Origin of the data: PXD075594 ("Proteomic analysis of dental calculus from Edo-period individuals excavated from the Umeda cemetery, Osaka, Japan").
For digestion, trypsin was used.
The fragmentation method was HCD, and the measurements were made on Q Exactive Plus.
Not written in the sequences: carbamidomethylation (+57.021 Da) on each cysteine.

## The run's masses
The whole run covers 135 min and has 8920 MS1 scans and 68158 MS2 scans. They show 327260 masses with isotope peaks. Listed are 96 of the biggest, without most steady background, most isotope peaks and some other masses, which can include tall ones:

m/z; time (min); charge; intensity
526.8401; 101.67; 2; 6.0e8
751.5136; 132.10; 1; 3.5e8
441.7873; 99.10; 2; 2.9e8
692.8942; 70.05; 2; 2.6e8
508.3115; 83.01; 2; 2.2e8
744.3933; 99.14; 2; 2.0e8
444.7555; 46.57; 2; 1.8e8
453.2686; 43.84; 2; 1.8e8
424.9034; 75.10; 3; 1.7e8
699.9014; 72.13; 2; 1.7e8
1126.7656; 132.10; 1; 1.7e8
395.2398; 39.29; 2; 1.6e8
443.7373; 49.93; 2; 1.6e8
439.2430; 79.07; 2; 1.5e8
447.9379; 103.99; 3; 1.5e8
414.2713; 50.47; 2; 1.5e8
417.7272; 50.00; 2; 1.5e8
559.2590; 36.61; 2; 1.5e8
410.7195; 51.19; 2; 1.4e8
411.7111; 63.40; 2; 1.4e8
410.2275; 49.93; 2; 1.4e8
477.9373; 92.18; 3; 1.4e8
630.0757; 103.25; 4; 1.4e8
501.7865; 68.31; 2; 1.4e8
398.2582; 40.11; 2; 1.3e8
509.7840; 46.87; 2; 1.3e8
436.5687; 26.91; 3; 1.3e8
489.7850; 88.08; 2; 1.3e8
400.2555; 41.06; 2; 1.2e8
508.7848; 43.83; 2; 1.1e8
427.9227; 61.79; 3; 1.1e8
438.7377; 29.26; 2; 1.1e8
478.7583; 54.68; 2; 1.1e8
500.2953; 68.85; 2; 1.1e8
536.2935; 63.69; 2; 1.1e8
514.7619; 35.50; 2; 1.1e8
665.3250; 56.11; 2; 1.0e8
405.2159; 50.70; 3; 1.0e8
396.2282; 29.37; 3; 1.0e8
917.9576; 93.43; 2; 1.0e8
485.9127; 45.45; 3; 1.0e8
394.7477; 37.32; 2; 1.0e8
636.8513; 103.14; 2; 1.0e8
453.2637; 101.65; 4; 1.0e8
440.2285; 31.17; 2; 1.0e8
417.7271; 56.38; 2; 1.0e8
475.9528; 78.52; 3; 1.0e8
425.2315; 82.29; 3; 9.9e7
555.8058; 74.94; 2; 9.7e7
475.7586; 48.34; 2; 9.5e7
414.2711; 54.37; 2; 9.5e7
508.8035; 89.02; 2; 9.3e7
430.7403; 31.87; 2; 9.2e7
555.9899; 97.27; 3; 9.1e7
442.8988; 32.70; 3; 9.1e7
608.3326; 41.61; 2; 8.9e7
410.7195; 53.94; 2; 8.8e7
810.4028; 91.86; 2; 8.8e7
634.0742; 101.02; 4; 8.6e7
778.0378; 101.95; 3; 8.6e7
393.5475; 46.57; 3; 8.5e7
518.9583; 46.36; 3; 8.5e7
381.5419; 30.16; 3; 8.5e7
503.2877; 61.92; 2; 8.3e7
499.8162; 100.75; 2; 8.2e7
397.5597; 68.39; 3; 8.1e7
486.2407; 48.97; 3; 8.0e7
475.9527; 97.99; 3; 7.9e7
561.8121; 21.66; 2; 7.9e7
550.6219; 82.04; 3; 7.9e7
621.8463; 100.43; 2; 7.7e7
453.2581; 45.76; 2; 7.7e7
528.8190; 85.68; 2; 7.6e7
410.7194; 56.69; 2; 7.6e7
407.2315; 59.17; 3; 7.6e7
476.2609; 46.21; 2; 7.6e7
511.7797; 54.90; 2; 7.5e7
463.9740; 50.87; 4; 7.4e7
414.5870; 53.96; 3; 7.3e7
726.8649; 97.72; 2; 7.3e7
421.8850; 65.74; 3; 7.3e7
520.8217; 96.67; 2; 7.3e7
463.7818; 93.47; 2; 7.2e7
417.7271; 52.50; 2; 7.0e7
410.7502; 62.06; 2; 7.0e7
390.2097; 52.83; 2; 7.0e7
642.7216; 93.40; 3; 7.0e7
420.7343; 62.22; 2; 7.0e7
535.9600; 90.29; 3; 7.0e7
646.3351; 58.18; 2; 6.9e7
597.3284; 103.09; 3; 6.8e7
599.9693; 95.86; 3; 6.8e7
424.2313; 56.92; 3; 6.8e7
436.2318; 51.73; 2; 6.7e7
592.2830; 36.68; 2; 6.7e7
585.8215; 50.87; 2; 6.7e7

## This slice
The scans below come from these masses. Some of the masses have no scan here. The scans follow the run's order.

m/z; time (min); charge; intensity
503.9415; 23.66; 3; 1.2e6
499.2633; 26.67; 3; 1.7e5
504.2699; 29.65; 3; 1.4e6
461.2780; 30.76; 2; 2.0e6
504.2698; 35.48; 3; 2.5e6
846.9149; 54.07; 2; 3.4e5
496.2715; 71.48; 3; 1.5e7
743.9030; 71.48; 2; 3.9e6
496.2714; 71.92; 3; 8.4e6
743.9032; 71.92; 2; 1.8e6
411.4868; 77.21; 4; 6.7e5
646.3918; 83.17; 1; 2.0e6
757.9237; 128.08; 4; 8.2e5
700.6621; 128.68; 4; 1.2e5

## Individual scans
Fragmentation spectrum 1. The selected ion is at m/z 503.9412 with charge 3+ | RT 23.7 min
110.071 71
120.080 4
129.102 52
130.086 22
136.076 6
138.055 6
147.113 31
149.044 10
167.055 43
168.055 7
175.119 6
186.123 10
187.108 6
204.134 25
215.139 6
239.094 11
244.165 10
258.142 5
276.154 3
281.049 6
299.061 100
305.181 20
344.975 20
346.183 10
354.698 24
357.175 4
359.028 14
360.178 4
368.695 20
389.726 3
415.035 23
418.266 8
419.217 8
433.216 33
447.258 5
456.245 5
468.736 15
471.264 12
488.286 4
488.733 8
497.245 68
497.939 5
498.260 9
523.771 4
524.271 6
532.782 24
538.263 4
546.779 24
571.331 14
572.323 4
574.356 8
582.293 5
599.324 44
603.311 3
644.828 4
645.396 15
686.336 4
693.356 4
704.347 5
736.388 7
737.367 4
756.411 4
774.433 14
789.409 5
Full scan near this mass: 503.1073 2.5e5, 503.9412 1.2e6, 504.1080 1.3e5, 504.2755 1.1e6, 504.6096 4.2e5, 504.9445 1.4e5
Match: RLSNQHEAGVLTGK (confidence 0.99)
Fragment annotation: 110.071 = immonium H, 129.102 = y1-H2O, 130.086 = y1-NH3, 147.113 = y1, 186.123 = y2-H2O, 187.108 = y2-NH3, 204.134 = y2, 215.139 = int. LT, 305.181 = y3, 357.175 = int. EAGV, 360.178 = b6-NH3 2+, 368.695 = b6 2+, 418.266 = y4, 433.216 = b7 2+, 456.245 = y9 2+, 468.736 = b8 2+, 471.264 = b4, 488.733 = b9-NH3 2+, 497.245 = b9 2+, 497.939 = prec-H2O 3+, 498.260 = prec-NH3 3+, 538.263 = b10-NH3 2+, 546.779 = b10 2+, 571.331 = a5, 574.356 = y6, 582.293 = b5-NH3, 599.324 = b5, 645.396 = y7, 736.388 = b6, 774.433 = y8

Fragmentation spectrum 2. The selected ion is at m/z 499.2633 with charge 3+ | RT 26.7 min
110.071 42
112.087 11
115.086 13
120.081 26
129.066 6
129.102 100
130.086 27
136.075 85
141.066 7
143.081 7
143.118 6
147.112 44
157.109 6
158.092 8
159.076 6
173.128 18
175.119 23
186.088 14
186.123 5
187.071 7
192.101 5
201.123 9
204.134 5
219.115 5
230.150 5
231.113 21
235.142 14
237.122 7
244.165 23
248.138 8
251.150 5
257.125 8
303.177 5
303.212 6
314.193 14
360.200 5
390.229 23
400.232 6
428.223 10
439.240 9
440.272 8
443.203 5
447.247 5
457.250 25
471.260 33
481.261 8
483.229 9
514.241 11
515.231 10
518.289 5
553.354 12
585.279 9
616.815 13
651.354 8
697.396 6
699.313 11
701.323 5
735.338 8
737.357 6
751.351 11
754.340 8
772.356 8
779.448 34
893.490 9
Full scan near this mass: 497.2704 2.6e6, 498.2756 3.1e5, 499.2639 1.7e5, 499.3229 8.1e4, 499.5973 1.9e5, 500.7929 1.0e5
Match: QFANAANPEIHRK (confidence 0.99)
Fragment annotation: 110.071 = immonium H, 112.087 = immonium R-NH3, 120.081 = immonium F, 129.102 = y1-H2O, 130.086 = y1-NH3, 147.112 = y1, 248.138 = a2, 257.125 = int. ANA, 303.212 = y2, 390.229 = y6 2+, 440.272 = y3, 443.203 = b4-H2O, 447.247 = y7 2+, 514.241 = b5-H2O, 518.289 = y9 2+, 553.354 = y4, 585.279 = b6-H2O, 699.313 = b7-H2O, 779.448 = y6, 893.490 = y7

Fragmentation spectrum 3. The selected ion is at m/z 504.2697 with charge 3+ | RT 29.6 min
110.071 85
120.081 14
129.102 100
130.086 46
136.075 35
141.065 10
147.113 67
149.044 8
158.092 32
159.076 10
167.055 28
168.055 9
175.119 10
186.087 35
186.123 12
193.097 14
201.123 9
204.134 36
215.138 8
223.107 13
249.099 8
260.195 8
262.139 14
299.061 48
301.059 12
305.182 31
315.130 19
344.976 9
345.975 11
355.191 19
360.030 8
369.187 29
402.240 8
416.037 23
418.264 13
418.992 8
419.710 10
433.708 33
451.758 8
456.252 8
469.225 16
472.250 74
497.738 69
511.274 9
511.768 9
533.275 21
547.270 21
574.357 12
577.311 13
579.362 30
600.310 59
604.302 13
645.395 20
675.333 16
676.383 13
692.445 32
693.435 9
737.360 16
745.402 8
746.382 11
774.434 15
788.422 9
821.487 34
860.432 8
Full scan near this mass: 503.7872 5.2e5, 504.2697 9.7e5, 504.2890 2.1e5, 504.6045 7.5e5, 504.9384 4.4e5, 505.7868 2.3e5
Against scan 1, the neutral mass is about 0.99 Da heavier. Shared peaks include that scan's y1, y2, y3, y4, y6, y7, y8 and y9 2+. Moved by the same mass, divided by the ion's charge: that scan's b4 to 472.250, b5 to 600.310, b6 to 737.360, b6 2+ to 369.187, b7 2+ to 433.708.
Match: RLSN[Deamidated]QHEAGVLTGK (confidence 0.85)
Fragment annotation: 110.071 = immonium H, 129.102 = y1-H2O, 130.086 = y1-NH3, 141.065 = int. TG-H2O, 147.113 = y1, 159.076 = int. TG, 186.123 = y2-H2O, 201.123 = y4-NH3 2+, 204.134 = y2, 215.138 = int. LT, 305.182 = y3, 369.187 = b6 2+, 418.264 = y4, 433.708 = b7 2+, 456.252 = y9 2+, 469.225 = b8 2+, 472.250 = b4, 497.738 = b9 2+, 511.274 = y10-H2O 2+, 511.768 = y10-NH3 2+, 547.270 = b10 2+, 574.357 = y6, 600.310 = b5, 645.395 = y7, 737.360 = b6, 774.434 = y8

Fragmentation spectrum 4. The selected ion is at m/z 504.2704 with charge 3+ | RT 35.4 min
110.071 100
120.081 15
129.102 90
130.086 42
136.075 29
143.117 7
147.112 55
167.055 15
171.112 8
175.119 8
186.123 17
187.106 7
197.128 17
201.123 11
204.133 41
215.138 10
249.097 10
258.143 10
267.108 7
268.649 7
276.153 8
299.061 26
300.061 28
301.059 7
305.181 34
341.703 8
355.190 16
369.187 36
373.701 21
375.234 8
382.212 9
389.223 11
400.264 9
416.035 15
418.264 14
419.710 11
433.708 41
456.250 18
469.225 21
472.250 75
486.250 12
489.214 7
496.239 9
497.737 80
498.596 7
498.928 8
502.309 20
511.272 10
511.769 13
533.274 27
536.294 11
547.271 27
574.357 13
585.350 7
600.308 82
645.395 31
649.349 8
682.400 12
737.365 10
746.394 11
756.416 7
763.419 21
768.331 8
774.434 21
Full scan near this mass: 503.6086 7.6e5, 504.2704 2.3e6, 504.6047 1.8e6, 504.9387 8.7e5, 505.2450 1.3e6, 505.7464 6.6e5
The same precursor as scan 3, but 6 min later. Recurring here: scan 3's y1, y2, y3, y4, y6, y7, y8 and y9 2+.
Match: RLSN[Deamidated]QHEAGVLTGK (confidence 0.95)
Fragment annotation: 110.071 = immonium H, 129.102 = y1-H2O, 130.086 = y1-NH3, 147.112 = y1, 186.123 = y2-H2O, 187.106 = y2-NH3, 197.128 = int. LT-H2O, 201.123 = y4-NH3 2+, 204.133 = y2, 215.138 = int. LT, 249.097 = int. HE-H2O, 267.108 = int. HE, 305.181 = y3, 369.187 = b6 2+, 418.264 = y4, 433.708 = b7 2+, 456.250 = y9 2+, 469.225 = b8 2+, 472.250 = b4, 497.737 = b9 2+, 498.596 = prec-NH3 3+, 498.928 = prec-NH3 3+ isotope, 511.272 = y10-H2O 2+, 511.769 = y10-NH3 2+, 547.271 = b10 2+, 574.357 = y6, 600.308 = b5, 645.395 = y7, 737.365 = b6, 756.416 = y8-H2O, 774.434 = y8

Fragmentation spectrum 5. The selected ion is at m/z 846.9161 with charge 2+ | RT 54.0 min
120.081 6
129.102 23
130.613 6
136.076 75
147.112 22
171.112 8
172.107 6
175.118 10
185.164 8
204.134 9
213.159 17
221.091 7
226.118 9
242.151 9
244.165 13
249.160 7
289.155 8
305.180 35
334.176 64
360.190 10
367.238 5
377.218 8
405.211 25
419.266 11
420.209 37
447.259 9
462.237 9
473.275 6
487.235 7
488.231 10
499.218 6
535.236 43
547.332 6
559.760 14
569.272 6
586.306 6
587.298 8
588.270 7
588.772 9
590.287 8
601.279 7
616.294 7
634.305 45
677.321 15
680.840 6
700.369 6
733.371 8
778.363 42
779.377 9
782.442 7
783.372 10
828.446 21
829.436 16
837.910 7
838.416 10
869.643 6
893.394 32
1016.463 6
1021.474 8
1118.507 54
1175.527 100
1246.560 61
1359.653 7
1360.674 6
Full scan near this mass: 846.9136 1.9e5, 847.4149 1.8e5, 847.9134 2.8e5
Match: IGYLAGPQDTSTGQER (confidence 0.99)
Fragment annotation: 136.076 = immonium Y, 171.112 = b2, 175.118 = y1, 221.091 = int. GY, 226.118 = int. PQ, 242.151 = int. LAG, 334.176 = b3, 405.211 = int. GYLA, 419.266 = a4, 447.259 = b4, 559.760 = y10 2+, 588.270 = y11 2+, 588.772 = y11 2+ isotope, 590.287 = y5, 677.321 = y6, 778.363 = y7, 837.910 = prec-H2O 2+, 838.416 = prec-H2O 2+ isotope, 893.394 = y8, 1118.507 = y10, 1175.527 = y11, 1246.560 = y12, 1359.653 = y13

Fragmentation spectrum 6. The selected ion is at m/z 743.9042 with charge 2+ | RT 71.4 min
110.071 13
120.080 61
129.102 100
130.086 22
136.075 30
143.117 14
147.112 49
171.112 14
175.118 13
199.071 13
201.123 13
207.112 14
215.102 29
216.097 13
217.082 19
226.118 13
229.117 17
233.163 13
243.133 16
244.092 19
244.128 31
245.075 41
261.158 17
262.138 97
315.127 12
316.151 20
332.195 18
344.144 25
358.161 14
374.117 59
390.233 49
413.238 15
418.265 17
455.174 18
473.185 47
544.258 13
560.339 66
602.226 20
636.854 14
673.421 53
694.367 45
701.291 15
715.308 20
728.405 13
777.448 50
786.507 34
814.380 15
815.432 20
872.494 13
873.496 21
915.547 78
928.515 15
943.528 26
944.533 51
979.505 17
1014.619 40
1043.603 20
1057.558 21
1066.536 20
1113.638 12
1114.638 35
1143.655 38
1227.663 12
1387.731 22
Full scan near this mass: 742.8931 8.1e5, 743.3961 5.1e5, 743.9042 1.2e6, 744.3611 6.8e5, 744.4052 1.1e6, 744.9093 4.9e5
Match: VN[Deamidated]EEVEIIGIKDK (confidence 0.99)
Fragment annotation: 129.102 = y1-H2O, 130.086 = y1-NH3, 143.117 = int. IG-CO, 147.112 = y1, 171.112 = int. IG, 201.123 = int. EV-CO, 215.102 = b2, 217.082 = int. N[Deamidated]E-CO, 229.117 = int. EV, 243.133 = int. EI, 244.128 = y2-H2O, 245.075 = int. N[Deamidated]E, 262.138 = y2, 316.151 = a3, 344.144 = b3, 358.161 = int. EEV, 374.117 = int. N[Deamidated]EE, 390.233 = y3, 413.238 = int. EIIG, 455.174 = b4-H2O, 473.185 = b4, 560.339 = y5, 636.854 = y11 2+, 673.421 = y6, 694.367 = y12 2+, 701.291 = b6, 786.507 = y7, 814.380 = b7, 915.547 = y8, 1014.619 = y9, 1143.655 = y10, 1387.731 = y12

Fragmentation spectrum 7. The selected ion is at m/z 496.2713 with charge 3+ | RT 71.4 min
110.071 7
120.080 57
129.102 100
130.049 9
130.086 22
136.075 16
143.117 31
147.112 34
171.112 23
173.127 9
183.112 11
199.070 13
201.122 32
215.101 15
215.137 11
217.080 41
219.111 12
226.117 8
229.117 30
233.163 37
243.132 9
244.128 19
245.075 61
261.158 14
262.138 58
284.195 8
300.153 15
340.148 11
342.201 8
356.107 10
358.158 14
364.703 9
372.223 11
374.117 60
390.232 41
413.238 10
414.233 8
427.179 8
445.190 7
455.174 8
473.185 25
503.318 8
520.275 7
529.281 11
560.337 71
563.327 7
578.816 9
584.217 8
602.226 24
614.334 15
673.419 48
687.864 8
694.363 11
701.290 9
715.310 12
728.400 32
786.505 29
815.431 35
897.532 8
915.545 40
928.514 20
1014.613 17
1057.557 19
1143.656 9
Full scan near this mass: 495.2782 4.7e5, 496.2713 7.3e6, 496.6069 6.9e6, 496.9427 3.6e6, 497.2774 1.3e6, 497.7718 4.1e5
The same neutral mass as scan 6, at another charge and at about the same time. The peaks in common include scan 6's y3, y5, y6, y7, y8, y9, y10 and y12 2+.
Match: VN[Deamidated]EEVEIIGIKDK (confidence 0.99)
Fragment annotation: 129.102 = y1-H2O, 130.086 = y1-NH3, 147.112 = y1, 215.101 = b2, 244.128 = y2-H2O, 262.138 = y2, 284.195 = int. IIG, 340.148 = int. EEV-H2O, 342.201 = int. VEI, 356.107 = int. N[Deamidated]EE-H2O, 358.158 = int. EEV, 372.223 = y3-H2O, 374.117 = int. N[Deamidated]EE, 390.232 = y3, 413.238 = int. EIIG, 414.233 = int. GIKD, 445.190 = a4, 455.174 = b4-H2O, 473.185 = b4, 503.318 = y4, 560.337 = y5, 563.327 = y10-H2O 2+, 673.419 = y6, 694.363 = y12 2+, 701.290 = b6, 786.505 = y7, 897.532 = y8-H2O, 915.545 = y8, 1014.613 = y9, 1143.656 = y10

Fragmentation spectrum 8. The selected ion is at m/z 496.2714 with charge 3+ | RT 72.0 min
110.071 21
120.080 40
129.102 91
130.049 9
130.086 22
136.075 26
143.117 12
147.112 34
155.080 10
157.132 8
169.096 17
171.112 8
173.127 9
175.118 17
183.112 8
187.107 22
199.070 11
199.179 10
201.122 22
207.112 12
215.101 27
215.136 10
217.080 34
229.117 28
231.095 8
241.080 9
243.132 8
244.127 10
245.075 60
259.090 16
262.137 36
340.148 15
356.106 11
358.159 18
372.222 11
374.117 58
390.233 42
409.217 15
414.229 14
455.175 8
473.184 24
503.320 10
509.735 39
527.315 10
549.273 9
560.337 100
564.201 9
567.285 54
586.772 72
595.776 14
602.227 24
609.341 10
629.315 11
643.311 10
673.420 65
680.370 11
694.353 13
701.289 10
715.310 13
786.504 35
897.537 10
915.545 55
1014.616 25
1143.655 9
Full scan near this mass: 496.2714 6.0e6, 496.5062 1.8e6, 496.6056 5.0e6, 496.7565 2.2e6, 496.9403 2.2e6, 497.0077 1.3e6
The same precursor as scan 7. Shared peaks include that scan's y3, y4, y5, y6, y7, y8, y9 and y10.
Match: VN[Deamidated]EEVEIIGIKDK (confidence 0.99)
Fragment annotation: 129.102 = y1-H2O, 130.086 = y1-NH3, 147.112 = y1, 187.107 = a2, 215.101 = b2, 244.127 = y2-H2O, 262.137 = y2, 340.148 = int. EEV-H2O, 356.106 = int. N[Deamidated]EE-H2O, 358.159 = int. EEV, 372.222 = y3-H2O, 374.117 = int. N[Deamidated]EE, 390.233 = y3, 414.229 = int. GIKD, 455.175 = b4-H2O, 473.184 = b4, 503.320 = y4, 560.337 = y5, 673.420 = y6, 701.289 = b6, 786.504 = y7, 897.537 = y8-H2O, 915.545 = y8, 1014.616 = y9, 1143.655 = y10

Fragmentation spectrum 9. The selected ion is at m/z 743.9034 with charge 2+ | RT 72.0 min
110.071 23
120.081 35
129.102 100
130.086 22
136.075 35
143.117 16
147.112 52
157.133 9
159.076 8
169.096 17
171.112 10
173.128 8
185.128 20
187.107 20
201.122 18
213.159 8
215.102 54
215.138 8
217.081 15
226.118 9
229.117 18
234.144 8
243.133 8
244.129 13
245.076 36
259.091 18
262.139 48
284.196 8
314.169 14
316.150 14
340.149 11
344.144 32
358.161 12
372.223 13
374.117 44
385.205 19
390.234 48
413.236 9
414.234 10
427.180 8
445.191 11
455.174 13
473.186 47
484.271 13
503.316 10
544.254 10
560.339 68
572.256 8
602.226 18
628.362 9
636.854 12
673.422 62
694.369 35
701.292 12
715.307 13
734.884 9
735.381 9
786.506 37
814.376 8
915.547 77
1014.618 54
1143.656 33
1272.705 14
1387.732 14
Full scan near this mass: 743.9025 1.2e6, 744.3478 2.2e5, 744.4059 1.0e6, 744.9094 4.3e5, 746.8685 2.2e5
The same neutral mass as scan 8, at another charge and at about the same time. Recurring here: that scan's y3, y4, y5, y6, y7, y8, y9 and y10.
Match: VN[Deamidated]EEVEIIGIKDK (confidence 0.99)
Fragment annotation: 129.102 = y1-H2O, 130.086 = y1-NH3, 143.117 = int. IG-CO, 147.112 = y1, 171.112 = int. IG, 187.107 = a2, 201.122 = int. EV-CO, 215.102 = b2, 215.138 = int. EI-CO, 217.081 = int. N[Deamidated]E-CO, 229.117 = int. EV, 243.133 = int. EI, 244.129 = y2-H2O, 245.076 = int. N[Deamidated]E, 259.091 = int. EE, 262.139 = y2, 284.196 = int. IIG, 316.150 = a3, 340.149 = int. EEV-H2O, 344.144 = b3, 358.161 = int. EEV, 372.223 = y3-H2O, 374.117 = int. N[Deamidated]EE, 390.234 = y3, 413.236 = int. EIIG, 414.234 = int. GIKD, 445.191 = a4, 455.174 = b4-H2O, 473.186 = b4, 503.316 = y4, 560.339 = y5, 572.256 = b5, 636.854 = y11 2+, 673.422 = y6, 694.369 = y12 2+, 701.292 = b6, 735.381 = prec-NH3 2+, 786.506 = y7, 814.376 = b7, 915.547 = y8, 1014.618 = y9, 1143.656 = y10, 1272.705 = y11, 1387.732 = y12

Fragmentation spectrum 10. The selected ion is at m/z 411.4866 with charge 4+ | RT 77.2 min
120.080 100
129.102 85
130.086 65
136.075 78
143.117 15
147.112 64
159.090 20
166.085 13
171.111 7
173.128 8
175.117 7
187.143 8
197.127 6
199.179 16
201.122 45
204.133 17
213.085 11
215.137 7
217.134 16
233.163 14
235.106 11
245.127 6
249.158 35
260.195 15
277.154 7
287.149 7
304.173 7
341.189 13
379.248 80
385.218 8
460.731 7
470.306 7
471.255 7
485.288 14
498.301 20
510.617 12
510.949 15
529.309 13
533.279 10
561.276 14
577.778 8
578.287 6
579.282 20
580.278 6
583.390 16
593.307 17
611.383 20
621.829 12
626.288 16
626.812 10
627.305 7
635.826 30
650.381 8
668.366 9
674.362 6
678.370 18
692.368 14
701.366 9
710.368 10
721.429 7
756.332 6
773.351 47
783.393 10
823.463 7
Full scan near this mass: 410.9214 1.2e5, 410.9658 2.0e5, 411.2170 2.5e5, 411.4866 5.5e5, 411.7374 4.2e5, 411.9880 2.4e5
Match: no confident match

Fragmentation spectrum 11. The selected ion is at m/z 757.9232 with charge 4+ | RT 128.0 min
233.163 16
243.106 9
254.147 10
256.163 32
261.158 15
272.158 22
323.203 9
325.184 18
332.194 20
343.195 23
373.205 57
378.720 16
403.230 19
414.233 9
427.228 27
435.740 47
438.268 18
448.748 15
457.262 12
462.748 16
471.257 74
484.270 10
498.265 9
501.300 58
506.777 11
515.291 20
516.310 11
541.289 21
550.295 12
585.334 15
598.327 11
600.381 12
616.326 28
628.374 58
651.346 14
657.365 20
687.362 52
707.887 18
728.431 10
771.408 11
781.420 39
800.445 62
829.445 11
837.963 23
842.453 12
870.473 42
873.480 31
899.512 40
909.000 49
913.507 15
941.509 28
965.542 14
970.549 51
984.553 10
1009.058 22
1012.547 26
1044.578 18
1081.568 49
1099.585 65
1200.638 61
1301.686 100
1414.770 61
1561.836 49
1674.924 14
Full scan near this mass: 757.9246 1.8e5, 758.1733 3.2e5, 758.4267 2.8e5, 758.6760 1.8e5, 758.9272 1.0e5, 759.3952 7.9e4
Match: VTRSALQNAASIAALFLTTEAVIADKPEK (confidence 0.99)
Fragment annotation: 233.163 = int. LF-CO, 243.106 = int. QN, 254.147 = int. SAL-H2O, 256.163 = int. IAA, 261.158 = int. LF, 272.158 = int. SAL, 332.194 = int. ALF, 343.195 = int. AASI, 373.205 = y3, 378.720 = b7 2+, 403.230 = int. AALF, 427.228 = b4-NH3, 435.740 = b8 2+, 462.748 = b9-NH3 2+, 471.257 = b9 2+, 484.270 = y4-NH3, 498.265 = b5-NH3, 501.300 = y4, 506.777 = b10 2+, 515.291 = b5, 541.289 = b11-H2O 2+, 550.295 = b11 2+, 600.381 = a6, 616.326 = y5, 628.374 = b6, 651.346 = y12 2+, 687.362 = y6, 707.887 = y13 2+, 781.420 = y14 2+, 800.445 = y7, 829.445 = y15-NH3 2+, 837.963 = y15 2+, 870.473 = b8, 873.480 = y16 2+, 899.512 = y8, 909.000 = y17 2+, 941.509 = b9, 965.542 = b19 2+, 970.549 = y9, 984.553 = a10, 1009.058 = y19 2+, 1012.547 = b10, 1044.578 = y20 2+, 1081.568 = b11-H2O, 1099.585 = b11, 1200.638 = y11, 1301.686 = y12, 1414.770 = y13, 1561.836 = y14, 1674.924 = y15

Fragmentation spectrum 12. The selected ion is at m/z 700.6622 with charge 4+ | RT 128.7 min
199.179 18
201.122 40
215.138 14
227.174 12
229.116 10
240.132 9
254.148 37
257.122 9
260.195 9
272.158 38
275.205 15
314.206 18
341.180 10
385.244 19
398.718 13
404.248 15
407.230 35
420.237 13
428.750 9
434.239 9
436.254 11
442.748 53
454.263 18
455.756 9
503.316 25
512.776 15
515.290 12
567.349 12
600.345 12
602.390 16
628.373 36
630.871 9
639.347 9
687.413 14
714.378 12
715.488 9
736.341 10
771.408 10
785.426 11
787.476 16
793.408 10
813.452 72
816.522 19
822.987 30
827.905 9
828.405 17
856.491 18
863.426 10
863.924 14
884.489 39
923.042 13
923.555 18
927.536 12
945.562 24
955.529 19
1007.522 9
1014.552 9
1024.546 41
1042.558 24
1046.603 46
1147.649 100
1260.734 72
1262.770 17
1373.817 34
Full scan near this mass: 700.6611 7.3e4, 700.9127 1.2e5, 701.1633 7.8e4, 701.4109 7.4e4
Match: VTRSALANAASIASLLLTTETLVVEKK (confidence 0.99)
Fragment annotation: 199.179 = int. LL-CO, 201.122 = b2, 215.138 = int. LT, 227.174 = int. LL, 229.116 = int. VE, 254.148 = int. SAL-H2O, 257.122 = int. ANA, 272.158 = int. SAL, 275.205 = y2, 314.206 = int. SLL, 385.244 = int. IASL, 398.718 = b8-NH3 2+, 404.248 = y3, 407.230 = b8 2+, 434.239 = b9-NH3 2+, 442.748 = b9 2+, 503.316 = y4, 512.776 = b11-H2O 2+, 515.290 = b5, 628.373 = b6, 630.871 = y11 2+, 687.413 = y12 2+, 787.476 = y14 2+, 813.452 = b8, 822.987 = y15 2+, 856.491 = a9, 884.489 = b9, 923.042 = y17 2+, 927.536 = y8-H2O, 945.562 = y8, 955.529 = b10, 1024.546 = b11-H2O, 1042.558 = b11, 1046.603 = y9, 1147.649 = y10, 1260.734 = y11, 1373.817 = y12

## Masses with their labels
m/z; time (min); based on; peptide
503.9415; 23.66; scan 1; RLSNQHEAGVLTGK
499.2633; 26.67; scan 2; QFANAANPEIHRK
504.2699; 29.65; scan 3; RLSN[Deamidated]QHEAGVLTGK
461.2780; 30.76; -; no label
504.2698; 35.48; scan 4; RLSN[Deamidated]QHEAGVLTGK
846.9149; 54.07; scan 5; IGYLAGPQDTSTGQER
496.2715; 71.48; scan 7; VN[Deamidated]EEVEIIGIKDK
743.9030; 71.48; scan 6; VN[Deamidated]EEVEIIGIKDK
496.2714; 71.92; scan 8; VN[Deamidated]EEVEIIGIKDK
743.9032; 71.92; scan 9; VN[Deamidated]EEVEIIGIKDK
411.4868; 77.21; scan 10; no label
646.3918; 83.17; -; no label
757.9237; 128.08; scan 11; VTRSALQNAASIAALFLTTEAVIADKPEK
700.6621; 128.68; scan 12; VTRSALANAASIASLLLTTETLVVEKK